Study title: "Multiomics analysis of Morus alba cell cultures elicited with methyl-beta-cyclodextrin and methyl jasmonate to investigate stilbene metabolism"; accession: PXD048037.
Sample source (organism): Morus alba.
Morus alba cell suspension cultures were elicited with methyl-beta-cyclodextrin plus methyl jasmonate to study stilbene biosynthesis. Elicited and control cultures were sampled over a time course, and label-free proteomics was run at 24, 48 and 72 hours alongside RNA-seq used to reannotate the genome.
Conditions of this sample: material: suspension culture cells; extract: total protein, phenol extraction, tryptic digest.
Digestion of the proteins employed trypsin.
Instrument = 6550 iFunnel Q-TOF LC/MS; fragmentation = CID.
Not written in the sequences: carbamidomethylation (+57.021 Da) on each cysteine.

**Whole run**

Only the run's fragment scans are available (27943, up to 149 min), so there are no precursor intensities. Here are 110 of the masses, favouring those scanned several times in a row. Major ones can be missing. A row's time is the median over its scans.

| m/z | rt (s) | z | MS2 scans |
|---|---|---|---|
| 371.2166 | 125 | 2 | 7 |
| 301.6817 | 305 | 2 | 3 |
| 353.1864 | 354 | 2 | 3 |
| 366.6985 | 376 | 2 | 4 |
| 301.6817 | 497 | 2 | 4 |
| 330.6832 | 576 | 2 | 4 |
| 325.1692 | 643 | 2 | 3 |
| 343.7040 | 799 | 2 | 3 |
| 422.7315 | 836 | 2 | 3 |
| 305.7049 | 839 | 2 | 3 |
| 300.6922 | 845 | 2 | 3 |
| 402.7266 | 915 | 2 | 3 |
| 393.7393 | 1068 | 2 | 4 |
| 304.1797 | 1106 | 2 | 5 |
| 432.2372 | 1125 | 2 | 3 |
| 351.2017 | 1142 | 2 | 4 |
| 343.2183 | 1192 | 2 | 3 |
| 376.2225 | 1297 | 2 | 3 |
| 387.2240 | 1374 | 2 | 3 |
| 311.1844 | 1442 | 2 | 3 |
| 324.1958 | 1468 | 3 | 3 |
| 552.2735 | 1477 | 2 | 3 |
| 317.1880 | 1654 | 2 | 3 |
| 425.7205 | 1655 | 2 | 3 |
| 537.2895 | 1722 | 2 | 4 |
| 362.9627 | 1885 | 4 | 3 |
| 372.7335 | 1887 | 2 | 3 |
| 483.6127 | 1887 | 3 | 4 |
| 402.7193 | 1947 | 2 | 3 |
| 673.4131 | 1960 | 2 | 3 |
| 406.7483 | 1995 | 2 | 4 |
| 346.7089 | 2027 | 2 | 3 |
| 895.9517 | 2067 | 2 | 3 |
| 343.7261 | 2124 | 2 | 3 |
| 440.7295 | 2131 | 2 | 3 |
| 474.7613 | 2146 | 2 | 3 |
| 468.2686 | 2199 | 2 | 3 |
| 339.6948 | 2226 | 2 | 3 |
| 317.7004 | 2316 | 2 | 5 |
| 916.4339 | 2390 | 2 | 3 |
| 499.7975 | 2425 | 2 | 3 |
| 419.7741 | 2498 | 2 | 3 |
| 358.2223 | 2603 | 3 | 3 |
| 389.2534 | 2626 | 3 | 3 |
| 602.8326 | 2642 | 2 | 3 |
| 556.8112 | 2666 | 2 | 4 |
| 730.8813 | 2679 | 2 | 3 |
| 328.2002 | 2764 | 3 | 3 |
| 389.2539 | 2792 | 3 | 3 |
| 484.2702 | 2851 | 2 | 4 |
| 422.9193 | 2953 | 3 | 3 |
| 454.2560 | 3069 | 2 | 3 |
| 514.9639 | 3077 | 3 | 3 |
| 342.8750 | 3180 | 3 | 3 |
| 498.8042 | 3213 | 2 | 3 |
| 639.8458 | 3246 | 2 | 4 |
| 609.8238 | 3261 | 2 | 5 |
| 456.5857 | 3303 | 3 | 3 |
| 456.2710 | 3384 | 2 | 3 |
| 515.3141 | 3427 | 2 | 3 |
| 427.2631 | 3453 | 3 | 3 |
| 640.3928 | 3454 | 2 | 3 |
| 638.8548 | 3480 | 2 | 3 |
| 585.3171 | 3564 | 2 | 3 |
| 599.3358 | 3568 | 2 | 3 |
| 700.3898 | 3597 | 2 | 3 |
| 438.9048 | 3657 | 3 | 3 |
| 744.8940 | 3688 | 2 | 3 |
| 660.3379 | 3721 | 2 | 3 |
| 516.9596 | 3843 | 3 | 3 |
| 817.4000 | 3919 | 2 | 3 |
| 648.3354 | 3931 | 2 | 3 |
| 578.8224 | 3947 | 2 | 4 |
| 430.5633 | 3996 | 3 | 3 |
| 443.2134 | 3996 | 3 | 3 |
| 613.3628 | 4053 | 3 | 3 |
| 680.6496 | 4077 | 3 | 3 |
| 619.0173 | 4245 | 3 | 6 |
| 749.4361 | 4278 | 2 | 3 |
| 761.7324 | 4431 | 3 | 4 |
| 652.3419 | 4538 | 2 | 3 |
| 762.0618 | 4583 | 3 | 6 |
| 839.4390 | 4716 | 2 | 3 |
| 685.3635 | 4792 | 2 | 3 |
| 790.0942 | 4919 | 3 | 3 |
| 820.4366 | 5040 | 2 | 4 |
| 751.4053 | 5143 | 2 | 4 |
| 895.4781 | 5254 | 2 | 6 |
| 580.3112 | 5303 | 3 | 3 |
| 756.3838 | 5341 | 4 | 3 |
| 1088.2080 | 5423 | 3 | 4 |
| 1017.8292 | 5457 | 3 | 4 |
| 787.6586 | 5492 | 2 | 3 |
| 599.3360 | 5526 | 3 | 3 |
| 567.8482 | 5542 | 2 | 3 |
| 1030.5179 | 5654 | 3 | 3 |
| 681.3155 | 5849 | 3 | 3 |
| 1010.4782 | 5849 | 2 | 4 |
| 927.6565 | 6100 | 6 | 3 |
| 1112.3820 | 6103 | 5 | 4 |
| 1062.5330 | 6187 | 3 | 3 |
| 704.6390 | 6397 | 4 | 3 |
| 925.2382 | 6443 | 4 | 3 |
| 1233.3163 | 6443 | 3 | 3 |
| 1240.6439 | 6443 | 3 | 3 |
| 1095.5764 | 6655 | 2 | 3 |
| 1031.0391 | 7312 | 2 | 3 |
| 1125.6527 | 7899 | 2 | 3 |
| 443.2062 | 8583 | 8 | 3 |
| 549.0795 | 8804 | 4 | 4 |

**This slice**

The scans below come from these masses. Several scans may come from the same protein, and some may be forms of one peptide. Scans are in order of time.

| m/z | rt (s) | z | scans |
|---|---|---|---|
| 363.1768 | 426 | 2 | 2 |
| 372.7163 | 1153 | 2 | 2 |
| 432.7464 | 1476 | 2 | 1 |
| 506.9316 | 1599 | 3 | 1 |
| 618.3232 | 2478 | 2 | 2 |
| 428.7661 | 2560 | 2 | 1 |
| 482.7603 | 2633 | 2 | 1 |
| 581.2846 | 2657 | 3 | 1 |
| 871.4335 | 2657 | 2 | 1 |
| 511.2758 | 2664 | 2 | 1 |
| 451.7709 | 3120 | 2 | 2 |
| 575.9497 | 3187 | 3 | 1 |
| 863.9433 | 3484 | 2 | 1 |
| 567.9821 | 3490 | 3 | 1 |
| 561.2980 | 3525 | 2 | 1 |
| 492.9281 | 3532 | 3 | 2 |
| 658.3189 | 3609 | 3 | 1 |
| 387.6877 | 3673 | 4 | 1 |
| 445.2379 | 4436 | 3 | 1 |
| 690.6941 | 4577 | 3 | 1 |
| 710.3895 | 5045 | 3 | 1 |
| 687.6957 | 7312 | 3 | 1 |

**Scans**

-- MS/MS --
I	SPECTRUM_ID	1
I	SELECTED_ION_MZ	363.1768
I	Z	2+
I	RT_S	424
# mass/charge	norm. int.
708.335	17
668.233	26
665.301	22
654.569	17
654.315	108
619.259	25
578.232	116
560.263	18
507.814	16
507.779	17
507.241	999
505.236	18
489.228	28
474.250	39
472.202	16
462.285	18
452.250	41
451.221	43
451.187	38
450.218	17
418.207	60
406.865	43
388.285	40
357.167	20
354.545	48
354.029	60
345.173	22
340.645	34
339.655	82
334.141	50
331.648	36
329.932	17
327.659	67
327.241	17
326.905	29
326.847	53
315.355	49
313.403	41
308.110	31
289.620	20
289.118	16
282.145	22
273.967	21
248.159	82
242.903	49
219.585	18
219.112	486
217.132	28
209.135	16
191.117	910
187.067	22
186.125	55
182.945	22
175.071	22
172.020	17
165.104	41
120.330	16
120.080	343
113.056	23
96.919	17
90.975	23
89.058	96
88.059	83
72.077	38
Matched peaks: 120.080 [imm(F)], 175.071 [internal SS], 191.117 [a2], 219.112 [b2], 327.659 [y6 2+], 334.141 [internal FGE], 450.218 [y4], 489.228 [y5-H2O], 507.241 [y5], 654.315 [y6]
Proposed peptide: AFGESSK (tentative)
Source protein: Glutathione S-transferase (L484_021055, W9RBX4, Morus notabilis), if the peptide is right

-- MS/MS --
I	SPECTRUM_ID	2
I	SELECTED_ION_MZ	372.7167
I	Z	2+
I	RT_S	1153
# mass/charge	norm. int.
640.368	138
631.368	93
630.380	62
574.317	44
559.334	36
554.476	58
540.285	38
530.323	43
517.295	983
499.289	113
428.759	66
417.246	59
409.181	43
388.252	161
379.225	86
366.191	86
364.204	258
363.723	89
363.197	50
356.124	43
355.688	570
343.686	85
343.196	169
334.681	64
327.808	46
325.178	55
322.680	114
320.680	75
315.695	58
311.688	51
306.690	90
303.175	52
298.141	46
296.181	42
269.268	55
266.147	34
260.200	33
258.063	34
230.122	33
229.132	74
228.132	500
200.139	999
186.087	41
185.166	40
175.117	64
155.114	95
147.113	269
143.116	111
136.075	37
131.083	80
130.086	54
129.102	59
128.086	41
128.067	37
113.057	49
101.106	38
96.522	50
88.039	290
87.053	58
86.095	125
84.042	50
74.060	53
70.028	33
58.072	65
Matched peaks: none
Proposed peptide: none found

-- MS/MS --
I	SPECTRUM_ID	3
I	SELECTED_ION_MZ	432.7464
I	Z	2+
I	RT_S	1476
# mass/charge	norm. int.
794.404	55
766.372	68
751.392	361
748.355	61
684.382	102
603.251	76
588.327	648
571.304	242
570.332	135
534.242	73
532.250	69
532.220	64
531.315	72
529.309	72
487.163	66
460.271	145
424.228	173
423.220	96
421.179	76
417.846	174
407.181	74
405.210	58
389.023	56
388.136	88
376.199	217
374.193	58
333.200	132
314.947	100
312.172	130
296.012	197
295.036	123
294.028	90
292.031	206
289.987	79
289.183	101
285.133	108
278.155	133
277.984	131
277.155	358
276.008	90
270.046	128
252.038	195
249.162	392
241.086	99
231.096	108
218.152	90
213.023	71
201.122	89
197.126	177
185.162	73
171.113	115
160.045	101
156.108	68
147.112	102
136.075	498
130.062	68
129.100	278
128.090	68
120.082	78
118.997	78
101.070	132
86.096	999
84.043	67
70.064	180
Matched peaks: 84.043 [imm(E-H2O)], 86.096 [imm(L/I)], 101.070 [imm(Q)], 129.100 [y1-H2O], 136.075 [imm(Y)], 147.112 [y1], 201.122 [y2-NH3], 218.152 [y2], 249.162 [a2], 277.155 [b2], 376.199 [y6 2+], 405.210 [b3], 424.228 [precursor-NH3 2+], 460.271 [y4], 534.242 [b4], 570.332 [y5-H2O], 571.304 [y5-NH3], 588.327 [y5], 751.392 [y6]
Proposed peptide: LYQELAK (good)
Source protein: Uncharacterized protein (L484_008900, W9RSV6, Morus notabilis)

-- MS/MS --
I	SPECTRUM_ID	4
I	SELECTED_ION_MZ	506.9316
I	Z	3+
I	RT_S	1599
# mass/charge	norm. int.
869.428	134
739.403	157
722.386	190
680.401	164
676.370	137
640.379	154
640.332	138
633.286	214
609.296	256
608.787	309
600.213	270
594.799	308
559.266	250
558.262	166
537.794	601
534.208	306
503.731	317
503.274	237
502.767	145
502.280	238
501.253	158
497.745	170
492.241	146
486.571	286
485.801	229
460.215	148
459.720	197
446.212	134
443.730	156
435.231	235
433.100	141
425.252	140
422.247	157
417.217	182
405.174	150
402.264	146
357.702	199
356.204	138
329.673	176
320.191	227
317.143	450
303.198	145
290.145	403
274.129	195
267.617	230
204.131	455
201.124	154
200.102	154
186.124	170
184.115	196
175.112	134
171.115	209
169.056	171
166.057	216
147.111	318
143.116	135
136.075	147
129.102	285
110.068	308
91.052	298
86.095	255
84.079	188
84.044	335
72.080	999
Matched peaks: 72.080 [imm(V)], 84.044 [a1], 84.079 [imm(K-NH3)], 86.095 [imm(L/I)], 110.068 [imm(H)], 129.102 [y1-H2O], 136.075 [imm(Y)], 147.111 [y1], 169.056 [b2], 204.131 [y2], 303.198 [y3], 402.264 [y4], 459.720 [b8 2+], 501.253 [precursor-NH3 3+], 502.280 [y9 2+], 537.794 [y10 2+], 559.266 [b10 2+], 608.787 [b11 2+]
Proposed peptide: [Gln->pyro-Glu]-QGYIAHQHAQVVGK (firm)
Source protein: Apoptosis-inducing factor-A-like protein (L484_012596, W9QTD4, Morus notabilis)

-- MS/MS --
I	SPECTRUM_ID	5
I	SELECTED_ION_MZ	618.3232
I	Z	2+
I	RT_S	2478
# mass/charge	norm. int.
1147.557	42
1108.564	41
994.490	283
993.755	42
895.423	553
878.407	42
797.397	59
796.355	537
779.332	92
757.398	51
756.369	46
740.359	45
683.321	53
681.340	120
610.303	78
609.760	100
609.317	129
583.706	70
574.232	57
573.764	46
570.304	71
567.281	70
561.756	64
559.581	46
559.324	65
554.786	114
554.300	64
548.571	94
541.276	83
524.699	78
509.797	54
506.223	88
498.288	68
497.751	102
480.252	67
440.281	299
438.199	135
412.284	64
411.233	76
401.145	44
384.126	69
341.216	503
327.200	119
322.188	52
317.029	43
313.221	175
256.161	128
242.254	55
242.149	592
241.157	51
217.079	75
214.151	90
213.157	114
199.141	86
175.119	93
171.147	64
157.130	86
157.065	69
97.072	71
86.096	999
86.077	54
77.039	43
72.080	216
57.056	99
Matched peaks: 72.080 [imm(V)], 86.096 [imm(L/I)], 175.119 [y1], 213.157 [internal IV], 214.151 [a3], 242.149 [b3], 313.221 [a4], 322.188 [y2], 341.216 [b4], 440.281 [b5], 480.252 [y4], 497.751 [y9 2+], 554.300 [y10 2+], 567.281 [y5], 609.317 [precursor-H2O 2+], 681.340 [y6], 779.332 [y7-NH3], 796.355 [y7], 878.407 [y8-NH3], 895.423 [y8], 994.490 [y9]
Proposed peptide: GAIVVDNSSAFR (firm)
Source protein: aspartate-semialdehyde dehydrogenase (L484_005522, W9R0S2, Morus notabilis)

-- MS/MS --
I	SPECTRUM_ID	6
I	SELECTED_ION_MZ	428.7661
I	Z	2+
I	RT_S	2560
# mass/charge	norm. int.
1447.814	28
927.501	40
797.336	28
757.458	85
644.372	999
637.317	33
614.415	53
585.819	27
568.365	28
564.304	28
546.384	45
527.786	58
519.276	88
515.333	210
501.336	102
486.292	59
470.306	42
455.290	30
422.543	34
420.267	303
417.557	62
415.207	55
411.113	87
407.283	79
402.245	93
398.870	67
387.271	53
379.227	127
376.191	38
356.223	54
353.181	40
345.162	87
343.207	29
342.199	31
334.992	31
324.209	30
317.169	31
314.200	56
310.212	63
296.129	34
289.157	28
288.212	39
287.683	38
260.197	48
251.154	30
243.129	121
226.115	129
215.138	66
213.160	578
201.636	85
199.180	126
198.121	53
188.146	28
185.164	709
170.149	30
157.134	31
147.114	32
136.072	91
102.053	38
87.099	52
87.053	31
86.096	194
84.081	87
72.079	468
Matched peaks: 72.079 [imm(V)], 86.096 [imm(L/I)], 185.164 [a2], 213.160 [b2], 289.157 [y2], 342.199 [b3], 379.227 [y6 2+], 402.245 [y3], 455.290 [b4], 515.333 [y4], 568.365 [b5], 644.372 [y5], 757.458 [y6]
Proposed peptide: VLELINR (good)
Source protein: 2-hydroxyacyl-CoA lyase (L484_027106, W9S901, Morus notabilis)

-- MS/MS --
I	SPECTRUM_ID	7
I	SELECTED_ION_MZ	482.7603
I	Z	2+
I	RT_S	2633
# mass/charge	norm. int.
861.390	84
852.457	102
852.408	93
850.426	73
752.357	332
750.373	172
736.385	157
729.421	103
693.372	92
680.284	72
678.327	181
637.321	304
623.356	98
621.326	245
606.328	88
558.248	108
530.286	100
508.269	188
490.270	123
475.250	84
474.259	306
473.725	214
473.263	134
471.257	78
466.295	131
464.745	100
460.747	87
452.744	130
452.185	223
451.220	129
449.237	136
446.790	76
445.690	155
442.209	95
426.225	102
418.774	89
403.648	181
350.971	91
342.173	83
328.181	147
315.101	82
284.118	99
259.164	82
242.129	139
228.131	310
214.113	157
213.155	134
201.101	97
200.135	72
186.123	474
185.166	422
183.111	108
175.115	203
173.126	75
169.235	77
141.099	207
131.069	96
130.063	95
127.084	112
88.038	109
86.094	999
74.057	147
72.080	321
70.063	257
Matched peaks: 72.080 [imm(V)], 86.094 [imm(L/I)], 88.038 [imm(D)], 175.115 [y1], 185.166 [a2], 213.155 [b2], 328.181 [b3], 475.250 [b4], 490.270 [y4], 637.321 [y5], 752.357 [y6]
Proposed peptide: VLDFVESR (tentative)
Source protein: Nop domain-containing protein (L484_027797, W9RD39, Morus notabilis), if the peptide is right

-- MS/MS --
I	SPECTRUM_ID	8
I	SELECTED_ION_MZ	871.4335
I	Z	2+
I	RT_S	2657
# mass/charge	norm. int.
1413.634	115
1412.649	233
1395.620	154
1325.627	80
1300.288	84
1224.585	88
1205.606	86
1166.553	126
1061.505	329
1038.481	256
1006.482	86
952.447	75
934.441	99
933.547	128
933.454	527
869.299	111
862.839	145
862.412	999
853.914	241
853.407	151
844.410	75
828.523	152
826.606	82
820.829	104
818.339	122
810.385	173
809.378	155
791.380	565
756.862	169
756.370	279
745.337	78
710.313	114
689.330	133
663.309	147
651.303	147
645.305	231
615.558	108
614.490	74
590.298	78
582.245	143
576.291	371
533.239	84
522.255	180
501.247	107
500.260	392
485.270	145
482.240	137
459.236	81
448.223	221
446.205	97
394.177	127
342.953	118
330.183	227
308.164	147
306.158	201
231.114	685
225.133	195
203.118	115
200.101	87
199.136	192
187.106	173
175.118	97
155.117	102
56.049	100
Matched peaks: 175.118 [y1], 187.106 [internal VS], 200.101 [internal QA], 203.118 [a2], 231.114 [b2], 306.158 [y2], 330.183 [b3], 448.223 [y4], 500.260 [b5-H2O], 522.255 [y12-H2O 2+], 576.291 [y6], 663.309 [y14 2+], 756.370 [y16 2+], 791.380 [y9], 809.378 [b7], 844.410 [y10-H2O], 862.412 [y10], 933.454 [y11], 934.441 [b9-NH3], 1038.481 [b10], 1061.505 [y12], 1166.553 [b12], 1224.585 [y13], 1325.627 [y14], 1395.620 [y15-NH3], 1412.649 [y15]
Proposed peptide: MVVSTYQAASGAGAAAMR (good)
Source protein: aspartate-semialdehyde dehydrogenase (L484_005522, W9R0S2, Morus notabilis)

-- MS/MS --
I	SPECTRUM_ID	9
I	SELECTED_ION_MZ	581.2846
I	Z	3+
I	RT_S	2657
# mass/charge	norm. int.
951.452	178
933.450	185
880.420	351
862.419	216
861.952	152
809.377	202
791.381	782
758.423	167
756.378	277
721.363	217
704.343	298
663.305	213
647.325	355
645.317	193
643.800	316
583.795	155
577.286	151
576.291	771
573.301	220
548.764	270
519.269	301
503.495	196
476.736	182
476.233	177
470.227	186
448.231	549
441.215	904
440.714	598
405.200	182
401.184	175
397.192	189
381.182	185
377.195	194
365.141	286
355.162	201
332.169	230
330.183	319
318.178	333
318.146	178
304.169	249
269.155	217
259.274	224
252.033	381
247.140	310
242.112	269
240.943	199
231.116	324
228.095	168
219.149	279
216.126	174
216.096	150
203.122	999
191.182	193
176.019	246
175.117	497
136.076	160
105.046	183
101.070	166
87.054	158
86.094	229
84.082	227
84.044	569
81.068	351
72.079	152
The same neutral mass as scan 8, at another charge and at about the same time. The peaks in common include scan 8's y1, y4, y6, y9, y10, y11, y14 2+ and y16 2+.
Matched peaks: 72.079 [imm(V)], 84.044 [imm(Q-NH3)], 101.070 [imm(Q)], 136.076 [imm(Y)], 175.117 [y1], 203.122 [a2], 216.096 [internal ASG], 231.116 [b2], 330.183 [b3], 377.195 [y3], 448.231 [y4], 519.269 [y5], 576.291 [y6], 647.325 [y7], 663.305 [y14 2+], 704.343 [y8], 756.378 [y16 2+], 791.381 [y9], 809.377 [b7], 862.419 [y10], 880.420 [b8], 933.450 [y11], 951.452 [b9]
Proposed peptide: MVVSTYQAASGAGAAAMR (firm)
Source protein: aspartate-semialdehyde dehydrogenase (L484_005522, W9R0S2, Morus notabilis)

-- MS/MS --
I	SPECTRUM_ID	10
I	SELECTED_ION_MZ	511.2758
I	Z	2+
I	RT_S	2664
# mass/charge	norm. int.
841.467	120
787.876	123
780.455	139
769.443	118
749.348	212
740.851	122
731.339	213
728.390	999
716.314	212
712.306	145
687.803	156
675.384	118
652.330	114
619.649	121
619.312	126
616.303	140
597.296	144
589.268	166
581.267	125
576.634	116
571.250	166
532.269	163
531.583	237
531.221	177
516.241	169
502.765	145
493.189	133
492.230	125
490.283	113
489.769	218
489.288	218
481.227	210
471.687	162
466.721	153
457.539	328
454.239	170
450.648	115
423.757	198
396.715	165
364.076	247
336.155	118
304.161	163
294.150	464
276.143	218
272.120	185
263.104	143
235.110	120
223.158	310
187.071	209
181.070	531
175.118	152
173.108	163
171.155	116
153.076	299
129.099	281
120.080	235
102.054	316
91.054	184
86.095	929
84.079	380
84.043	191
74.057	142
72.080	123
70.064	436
Matched peaks: 70.064 [imm(P)], 72.080 [imm(V)], 84.043 [imm(E-H2O)], 86.095 [imm(L/I)], 102.054 [imm(E)], 153.076 [a1], 175.118 [y1], 181.070 [b1], 276.143 [b2-H2O], 294.150 [b2], 304.161 [y2], 490.283 [b4], 502.765 [precursor-NH3 2+], 532.269 [y4], 728.390 [y6], 841.467 [y7]
Proposed peptide: [Carbamyl]-HIPVIDER (good)
Source protein: CBS domain-containing protein CBSX3 (L484_022685, W9R5S5, Morus notabilis)

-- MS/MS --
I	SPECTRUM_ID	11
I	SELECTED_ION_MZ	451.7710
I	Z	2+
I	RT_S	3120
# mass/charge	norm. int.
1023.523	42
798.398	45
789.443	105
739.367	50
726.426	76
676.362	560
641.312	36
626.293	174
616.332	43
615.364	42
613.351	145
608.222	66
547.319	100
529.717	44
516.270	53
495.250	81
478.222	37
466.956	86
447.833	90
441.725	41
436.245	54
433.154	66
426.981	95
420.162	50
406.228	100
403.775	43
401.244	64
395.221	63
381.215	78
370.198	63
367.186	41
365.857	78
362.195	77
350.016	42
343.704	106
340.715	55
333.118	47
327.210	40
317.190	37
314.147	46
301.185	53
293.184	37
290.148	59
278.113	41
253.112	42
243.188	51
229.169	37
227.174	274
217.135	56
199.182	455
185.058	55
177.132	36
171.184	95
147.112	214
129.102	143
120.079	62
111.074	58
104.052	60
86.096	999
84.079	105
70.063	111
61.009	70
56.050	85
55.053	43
Matched peaks: 70.063 [imm(P)], 84.079 [imm(K-NH3)], 86.096 [imm(L/I)], 120.079 [imm(F)], 129.102 [y1-H2O], 147.112 [y1], 199.182 [a2], 227.174 [b2], 301.185 [y3], 395.221 [y7 2+], 547.319 [y5], 676.362 [y6], 789.443 [y7]
Proposed peptide: LLEFVGPK (firm)
Source protein: Apoptosis-inducing factor-A-like protein (L484_012596, W9QTD4, Morus notabilis)

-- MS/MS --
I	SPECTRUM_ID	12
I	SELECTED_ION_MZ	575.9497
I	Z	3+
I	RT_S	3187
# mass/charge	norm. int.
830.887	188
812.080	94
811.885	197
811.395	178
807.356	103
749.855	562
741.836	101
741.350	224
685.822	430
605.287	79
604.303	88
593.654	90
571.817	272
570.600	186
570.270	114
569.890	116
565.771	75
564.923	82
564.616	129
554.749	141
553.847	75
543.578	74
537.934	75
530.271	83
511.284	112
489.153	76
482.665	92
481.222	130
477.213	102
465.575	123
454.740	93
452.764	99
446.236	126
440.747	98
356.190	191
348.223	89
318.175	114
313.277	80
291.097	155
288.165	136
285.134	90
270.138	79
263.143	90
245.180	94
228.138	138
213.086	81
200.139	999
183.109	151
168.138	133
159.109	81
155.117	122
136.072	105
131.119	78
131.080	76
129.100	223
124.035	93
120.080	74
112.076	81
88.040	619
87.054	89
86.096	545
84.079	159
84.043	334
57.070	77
Matched peaks: 84.043 [imm(E-H2O)], 84.079 [imm(K-NH3)], 86.096 [imm(L/I)], 87.054 [a1], 120.080 [imm(F)], 131.080 [y2 2+], 200.139 [a2], 228.138 [b2], 318.175 [y3], 356.190 [b3], 481.222 [y8 2+], 554.749 [y9 2+], 570.270 [precursor-NH3 3+], 570.600 [precursor-NH3 3+ isotope], 685.822 [y11 2+], 741.350 [y12-NH3 2+], 749.855 [y12 2+], 807.356 [y7-NH3]
Proposed peptide: NLQYVFHEETFGNK (good)
Source protein: Glutathione S-transferase (L484_021055, W9RBX4, Morus notabilis)

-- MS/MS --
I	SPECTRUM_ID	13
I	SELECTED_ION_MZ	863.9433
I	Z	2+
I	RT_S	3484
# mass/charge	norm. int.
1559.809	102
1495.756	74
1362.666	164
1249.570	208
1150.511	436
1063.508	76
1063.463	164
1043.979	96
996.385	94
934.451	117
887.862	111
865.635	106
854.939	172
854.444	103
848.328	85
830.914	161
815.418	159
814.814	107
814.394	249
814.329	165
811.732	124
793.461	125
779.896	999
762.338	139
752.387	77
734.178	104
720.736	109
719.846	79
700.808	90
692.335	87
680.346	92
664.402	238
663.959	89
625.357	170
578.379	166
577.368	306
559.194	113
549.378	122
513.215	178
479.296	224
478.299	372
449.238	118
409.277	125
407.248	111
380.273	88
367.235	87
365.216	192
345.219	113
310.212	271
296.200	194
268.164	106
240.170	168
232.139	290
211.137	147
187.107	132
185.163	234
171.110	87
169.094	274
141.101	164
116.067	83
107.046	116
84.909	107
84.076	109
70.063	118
Matched peaks: 70.063 [imm(P)], 141.101 [a2], 169.094 [b2], 171.110 [internal IG], 187.107 [internal VS], 232.139 [y2], 268.164 [internal APV], 310.212 [internal PVL], 345.219 [y3], 365.216 [b4], 409.277 [internal PVLV], 478.299 [b5], 577.368 [b6], 625.357 [internal PVLVSE], 664.402 [b7], 692.335 [y6], 779.896 [y15 2+], 815.418 [y16 2+], 854.939 [precursor-H2O 2+], 934.451 [y9], 1063.463 [y10], 1150.511 [y11], 1249.570 [y12], 1362.666 [y13], 1495.756 [b15]
Proposed peptide: PAPVLVSEGANTMDIGR (firm)
Source protein: 2-hydroxyacyl-CoA lyase (L484_027106, W9S901, Morus notabilis)

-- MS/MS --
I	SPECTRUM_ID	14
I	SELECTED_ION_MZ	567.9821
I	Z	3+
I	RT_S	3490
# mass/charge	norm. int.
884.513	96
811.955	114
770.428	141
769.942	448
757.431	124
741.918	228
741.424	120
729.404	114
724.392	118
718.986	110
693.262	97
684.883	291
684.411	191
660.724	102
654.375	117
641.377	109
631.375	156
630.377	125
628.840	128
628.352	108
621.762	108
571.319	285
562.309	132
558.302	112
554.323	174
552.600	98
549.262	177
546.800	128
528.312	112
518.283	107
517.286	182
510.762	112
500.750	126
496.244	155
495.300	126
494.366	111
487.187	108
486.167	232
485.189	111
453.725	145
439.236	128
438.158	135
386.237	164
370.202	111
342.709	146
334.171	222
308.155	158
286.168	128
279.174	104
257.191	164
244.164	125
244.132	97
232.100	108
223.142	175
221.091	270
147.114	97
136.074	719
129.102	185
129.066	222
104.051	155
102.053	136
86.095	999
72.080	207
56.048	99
Matched peaks: 86.095 [imm(L/I)], 129.102 [y1-H2O], 136.074 [imm(Y)], 147.114 [y1], 221.091 [b2], 244.164 [y2], 286.168 [y6 2+], 334.171 [b3], 342.709 [y7 2+], 386.237 [y4], 562.309 [precursor-NH3 3+], 571.319 [y6], 628.352 [y12 2+], 684.411 [y7], 684.883 [y13 2+], 741.424 [y14 2+], 769.942 [y15 2+], 884.513 [y9]
Proposed peptide: YGLIYHASLIGQAAPK (firm)
Source protein: Nucleolar protein 58 (L484_010238, W9R469, Morus notabilis)

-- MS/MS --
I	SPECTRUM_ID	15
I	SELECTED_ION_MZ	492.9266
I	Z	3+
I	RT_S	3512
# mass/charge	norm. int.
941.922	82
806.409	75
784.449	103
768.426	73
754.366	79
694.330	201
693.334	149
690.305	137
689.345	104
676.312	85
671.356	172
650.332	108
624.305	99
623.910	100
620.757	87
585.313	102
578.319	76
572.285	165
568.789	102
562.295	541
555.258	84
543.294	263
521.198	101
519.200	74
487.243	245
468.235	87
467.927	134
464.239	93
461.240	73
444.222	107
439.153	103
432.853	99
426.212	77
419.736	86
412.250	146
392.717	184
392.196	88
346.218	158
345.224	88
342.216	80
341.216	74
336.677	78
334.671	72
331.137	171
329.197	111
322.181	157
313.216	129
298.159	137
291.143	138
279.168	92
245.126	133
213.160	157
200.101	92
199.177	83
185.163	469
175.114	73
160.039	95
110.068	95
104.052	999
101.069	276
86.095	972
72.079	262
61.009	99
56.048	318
Matched peaks: 72.079 [imm(V)], 86.095 [imm(L/I)], 101.069 [imm(Q)], 104.052 [imm(M)], 185.163 [a2], 200.101 [internal QA], 213.160 [b2], 329.197 [y2-NH3], 341.216 [b3], 346.218 [y2], 412.250 [b4], 444.222 [y3-NH3], 461.240 [y3], 487.243 [precursor-NH3 3+], 543.294 [b5], 562.295 [y4], 568.789 [y9 2+], 624.305 [y10-NH3 2+], 671.356 [b6], 676.312 [y5-NH3], 689.345 [y11 2+], 693.334 [y5], 784.449 [b7], 806.409 [y6]
Proposed peptide: VLQAMQLMTDK[Carbamyl]R (good)
Source protein: CBS domain-containing protein CBSX3 (L484_022685, W9R5S5, Morus notabilis)

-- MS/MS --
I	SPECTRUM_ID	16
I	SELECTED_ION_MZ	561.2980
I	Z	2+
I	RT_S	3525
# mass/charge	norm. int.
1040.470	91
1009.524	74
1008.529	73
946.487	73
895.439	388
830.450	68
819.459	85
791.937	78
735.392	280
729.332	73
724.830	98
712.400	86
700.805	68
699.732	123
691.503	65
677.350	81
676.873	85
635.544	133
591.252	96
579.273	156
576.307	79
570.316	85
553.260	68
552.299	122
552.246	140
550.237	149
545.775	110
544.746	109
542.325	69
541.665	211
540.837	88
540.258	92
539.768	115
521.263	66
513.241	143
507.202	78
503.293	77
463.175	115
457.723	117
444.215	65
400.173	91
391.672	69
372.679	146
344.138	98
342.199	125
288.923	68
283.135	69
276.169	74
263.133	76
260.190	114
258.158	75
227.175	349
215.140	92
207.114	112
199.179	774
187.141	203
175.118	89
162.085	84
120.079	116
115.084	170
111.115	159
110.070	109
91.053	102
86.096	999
Matched peaks: none
Proposed peptide: none found

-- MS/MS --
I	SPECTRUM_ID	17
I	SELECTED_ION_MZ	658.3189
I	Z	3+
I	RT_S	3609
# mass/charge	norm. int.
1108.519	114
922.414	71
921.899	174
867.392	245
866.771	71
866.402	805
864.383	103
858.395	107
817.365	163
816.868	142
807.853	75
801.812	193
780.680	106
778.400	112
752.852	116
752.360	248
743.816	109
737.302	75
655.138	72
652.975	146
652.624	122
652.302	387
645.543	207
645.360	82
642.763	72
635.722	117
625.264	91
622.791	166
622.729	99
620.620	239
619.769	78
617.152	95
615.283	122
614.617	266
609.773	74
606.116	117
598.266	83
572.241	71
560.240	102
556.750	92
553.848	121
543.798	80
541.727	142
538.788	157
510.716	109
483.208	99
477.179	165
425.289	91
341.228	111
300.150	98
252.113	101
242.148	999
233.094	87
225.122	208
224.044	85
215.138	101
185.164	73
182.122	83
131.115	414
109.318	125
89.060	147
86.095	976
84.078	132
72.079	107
Matched peaks: none
Proposed peptide: no reliable match

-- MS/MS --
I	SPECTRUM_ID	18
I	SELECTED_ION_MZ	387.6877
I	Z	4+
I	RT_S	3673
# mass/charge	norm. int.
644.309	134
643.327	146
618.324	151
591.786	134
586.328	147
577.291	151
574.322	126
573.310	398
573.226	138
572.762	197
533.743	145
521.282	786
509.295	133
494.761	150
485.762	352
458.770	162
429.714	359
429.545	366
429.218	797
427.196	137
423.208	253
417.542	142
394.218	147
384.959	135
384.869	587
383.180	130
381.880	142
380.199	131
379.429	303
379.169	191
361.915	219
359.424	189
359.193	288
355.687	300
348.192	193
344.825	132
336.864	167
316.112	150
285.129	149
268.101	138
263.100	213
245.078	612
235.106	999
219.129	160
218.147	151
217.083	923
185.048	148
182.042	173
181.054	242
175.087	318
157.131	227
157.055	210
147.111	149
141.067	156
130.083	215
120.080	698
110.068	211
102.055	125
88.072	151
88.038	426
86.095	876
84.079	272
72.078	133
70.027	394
Matched peaks: 84.079 [imm(K-NH3)], 86.095 [imm(L/I)], 88.038 [a1], 102.055 [imm(E)], 110.068 [imm(H)], 120.080 [imm(F)], 130.083 [y1-NH3], 147.111 [y1], 218.147 [y2], 235.106 [a2], 263.100 [b2], 316.112 [internal DEA], 355.687 [y6 2+], 383.180 [precursor-H2O 4+], 429.218 [y7 2+], 485.762 [y8 2+], 521.282 [y9 2+], 573.310 [y5], 577.291 [y10-NH3 2+]
Proposed peptide: DFDEALFHHFAAK (firm)
Source protein: Heat shock 70 kDa protein 15 (L484_026175, W9R6E1, Morus notabilis)

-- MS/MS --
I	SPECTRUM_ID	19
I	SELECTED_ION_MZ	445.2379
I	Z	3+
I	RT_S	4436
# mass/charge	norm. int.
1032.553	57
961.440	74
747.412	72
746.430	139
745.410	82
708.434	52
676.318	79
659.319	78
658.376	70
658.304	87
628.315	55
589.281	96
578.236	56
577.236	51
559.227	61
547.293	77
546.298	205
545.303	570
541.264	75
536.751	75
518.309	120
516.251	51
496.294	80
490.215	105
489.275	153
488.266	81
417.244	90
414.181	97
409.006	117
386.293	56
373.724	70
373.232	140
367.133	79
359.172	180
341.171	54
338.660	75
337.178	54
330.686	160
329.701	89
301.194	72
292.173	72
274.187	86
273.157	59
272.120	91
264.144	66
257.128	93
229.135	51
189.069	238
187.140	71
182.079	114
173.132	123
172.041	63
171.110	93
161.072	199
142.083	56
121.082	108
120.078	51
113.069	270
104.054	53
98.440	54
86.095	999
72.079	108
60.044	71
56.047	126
Matched peaks: 60.044 [imm(S)], 72.079 [imm(V)], 86.095 [imm(L/I)], 104.054 [imm(M)], 161.072 [a2], 189.069 [b2], 273.157 [y5 2+], 274.187 [y2], 329.701 [y6 2+], 341.171 [b4-H2O], 359.172 [b4], 488.266 [y9 2+], 490.215 [b5], 545.303 [y5], 589.281 [b6], 658.304 [b7-H2O], 658.376 [y6], 676.318 [b7], 745.410 [y7], 961.440 [b10], 1032.553 [y10]
Proposed peptide: GMIGMVSIGDVVR (firm)
Source protein: CBS domain-containing protein CBSX3 (L484_022685, W9R5S5, Morus notabilis)

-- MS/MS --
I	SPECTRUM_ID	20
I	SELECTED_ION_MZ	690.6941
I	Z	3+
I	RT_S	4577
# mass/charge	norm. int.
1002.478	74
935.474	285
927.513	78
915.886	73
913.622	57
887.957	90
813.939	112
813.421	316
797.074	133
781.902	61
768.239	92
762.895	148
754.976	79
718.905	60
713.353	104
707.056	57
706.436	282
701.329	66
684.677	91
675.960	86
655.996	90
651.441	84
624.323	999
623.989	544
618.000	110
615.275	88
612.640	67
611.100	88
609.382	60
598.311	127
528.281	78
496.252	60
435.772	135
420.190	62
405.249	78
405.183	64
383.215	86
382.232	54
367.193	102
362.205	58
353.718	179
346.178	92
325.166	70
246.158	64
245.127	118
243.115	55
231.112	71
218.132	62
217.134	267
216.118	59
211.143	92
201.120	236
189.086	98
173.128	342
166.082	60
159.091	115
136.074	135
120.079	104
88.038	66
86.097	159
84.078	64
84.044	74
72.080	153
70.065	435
Matched peaks: 70.065 [imm(P)], 72.080 [imm(V)], 84.044 [imm(E-H2O)], 86.097 [imm(L/I)], 88.038 [imm(D)], 120.079 [imm(F)], 136.074 [imm(Y)], 173.128 [a2], 201.120 [b2], 246.158 [y2], 346.178 [internal PFT], 353.718 [y6 2+], 383.215 [y3], 528.281 [b5-H2O], 598.311 [y11 2+], 609.382 [y5], 623.989 [y17 3+], 624.323 [y17 3+ isotope], 684.677 [precursor-H2O 3+], 706.436 [y6], 713.353 [y13 2+], 762.895 [y14 2+], 813.421 [y15 2+], 935.474 [y17 2+]
Proposed peptide: SLPFTVTEGPDGYPLIHAR (firm)
Source protein: Heat shock 70 kDa protein 15 (L484_026175, W9R6E1, Morus notabilis)

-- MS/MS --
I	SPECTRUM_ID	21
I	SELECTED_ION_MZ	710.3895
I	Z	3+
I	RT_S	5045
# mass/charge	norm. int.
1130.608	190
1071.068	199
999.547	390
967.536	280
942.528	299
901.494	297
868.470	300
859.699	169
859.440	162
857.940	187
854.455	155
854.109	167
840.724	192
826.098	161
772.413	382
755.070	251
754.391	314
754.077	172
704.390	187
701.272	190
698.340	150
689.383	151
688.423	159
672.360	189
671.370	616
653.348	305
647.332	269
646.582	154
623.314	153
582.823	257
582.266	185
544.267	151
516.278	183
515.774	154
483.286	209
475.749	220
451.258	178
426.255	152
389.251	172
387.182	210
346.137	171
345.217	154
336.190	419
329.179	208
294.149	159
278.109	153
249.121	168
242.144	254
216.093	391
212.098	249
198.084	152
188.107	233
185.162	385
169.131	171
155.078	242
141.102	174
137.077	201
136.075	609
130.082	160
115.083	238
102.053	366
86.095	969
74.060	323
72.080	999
Matched peaks: 72.080 [imm(V)], 74.060 [y1 2+], 86.095 [imm(L/I)], 136.075 [imm(Y)], 188.107 [a2], 198.084 [b2-H2O], 329.179 [b3], 336.190 [y6 2+], 671.370 [y6], 704.390 [precursor-H2O 3+], 772.413 [y7], 868.470 [b8], 942.528 [y9], 967.536 [b9], 999.547 [y10], 1130.608 [b10]
Proposed peptide: TNIPVTELVYGGLTPADLQK (good)
Source protein: Heat shock 70 kDa protein 15 (L484_026175, W9R6E1, Morus notabilis)

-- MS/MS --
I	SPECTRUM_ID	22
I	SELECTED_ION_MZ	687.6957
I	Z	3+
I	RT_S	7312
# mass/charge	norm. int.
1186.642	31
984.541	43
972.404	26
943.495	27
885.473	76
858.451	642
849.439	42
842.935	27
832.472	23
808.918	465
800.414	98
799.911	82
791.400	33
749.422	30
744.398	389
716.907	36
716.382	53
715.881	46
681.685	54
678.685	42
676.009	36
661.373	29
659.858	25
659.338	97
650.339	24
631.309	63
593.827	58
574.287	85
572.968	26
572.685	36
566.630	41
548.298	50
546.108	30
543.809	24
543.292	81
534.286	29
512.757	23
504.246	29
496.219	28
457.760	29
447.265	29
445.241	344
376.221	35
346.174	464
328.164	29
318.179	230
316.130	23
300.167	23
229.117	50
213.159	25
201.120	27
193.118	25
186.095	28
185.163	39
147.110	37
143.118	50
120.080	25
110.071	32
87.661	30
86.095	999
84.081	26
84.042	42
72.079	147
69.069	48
Matched peaks: none
Proposed peptide: none found

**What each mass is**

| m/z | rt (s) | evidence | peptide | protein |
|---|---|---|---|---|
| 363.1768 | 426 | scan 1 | AFGESSK (uncertain) | Glutathione S-transferase (W9RBX4), if the peptide is right |
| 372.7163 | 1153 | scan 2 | no label | - |
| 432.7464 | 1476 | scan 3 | LYQELAK | Uncharacterized protein (W9RSV6) |
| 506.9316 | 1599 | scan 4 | [Gln->pyro-Glu]-QGYIAHQHAQVVGK | Apoptosis-inducing factor-A-like protein (W9QTD4) |
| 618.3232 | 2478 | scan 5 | GAIVVDNSSAFR | aspartate-semialdehyde dehydrogenase (W9R0S2) |
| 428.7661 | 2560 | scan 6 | VLELINR | 2-hydroxyacyl-CoA lyase (W9S901) |
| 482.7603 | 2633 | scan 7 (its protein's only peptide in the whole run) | VLDFVESR (only a guess) | Nop domain-containing protein (W9RD39), if the peptide is right (rests on one peptide) |
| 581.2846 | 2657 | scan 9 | MVVSTYQAASGAGAAAMR | aspartate-semialdehyde dehydrogenase (W9R0S2) |
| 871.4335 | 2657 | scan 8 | MVVSTYQAASGAGAAAMR | aspartate-semialdehyde dehydrogenase (W9R0S2) |
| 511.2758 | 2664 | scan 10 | [Carbamyl]-HIPVIDER | CBS domain-containing protein CBSX3 (W9R5S5) |
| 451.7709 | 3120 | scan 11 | LLEFVGPK | Apoptosis-inducing factor-A-like protein (W9QTD4) |
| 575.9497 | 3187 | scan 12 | NLQYVFHEETFGNK | Glutathione S-transferase (W9RBX4) |
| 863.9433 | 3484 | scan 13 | PAPVLVSEGANTMDIGR | 2-hydroxyacyl-CoA lyase (W9S901) |
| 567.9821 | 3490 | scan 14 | YGLIYHASLIGQAAPK | Nucleolar protein 58 (W9R469) |
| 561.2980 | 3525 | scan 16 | no label | - |
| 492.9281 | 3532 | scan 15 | VLQAMQLMTDK[Carbamyl]R | CBS domain-containing protein CBSX3 (W9R5S5) |
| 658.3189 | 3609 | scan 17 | no label | - |
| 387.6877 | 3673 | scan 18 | DFDEALFHHFAAK | Heat shock 70 kDa protein 15 (W9R6E1) |
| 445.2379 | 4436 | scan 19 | GMIGMVSIGDVVR | CBS domain-containing protein CBSX3 (W9R5S5) |
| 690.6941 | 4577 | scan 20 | SLPFTVTEGPDGYPLIHAR | Heat shock 70 kDa protein 15 (W9R6E1) |
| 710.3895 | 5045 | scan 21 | TNIPVTELVYGGLTPADLQK | Heat shock 70 kDa protein 15 (W9R6E1) |
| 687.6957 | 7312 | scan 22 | no label | - |

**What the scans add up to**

- Scans 4 and 11: 2 peptides of Apoptosis-inducing factor-A-like protein (L484_012596, W9QTD4, Morus notabilis). These scans cover residues 168-175 and 276-289 of its 317 residues.
- Scans 5, 8 and 9: 2 peptides of aspartate-semialdehyde dehydrogenase (L484_005522, W9R0S2, Morus notabilis). These scans cover residues 125-136 and 192-209 of its 376 residues.
- Scans 6 and 13: 2 peptides of 2-hydroxyacyl-CoA lyase (L484_027106, W9S901, Morus notabilis). These scans cover residues 331-337 and 397-413 of its 573 residues.
- Scans 10, 15 and 19: 3 peptides of CBS domain-containing protein CBSX3 (L484_022685, W9R5S5, Morus notabilis). These scans cover residues 150-161 and 164-184 of its 474 residues.
- Scans 18, 20 and 21: 3 peptides of Heat shock 70 kDa protein 15 (L484_026175, W9R6E1, Morus notabilis). These scans cover residues 86-104, 233-245 and 583-602 of its 860 residues.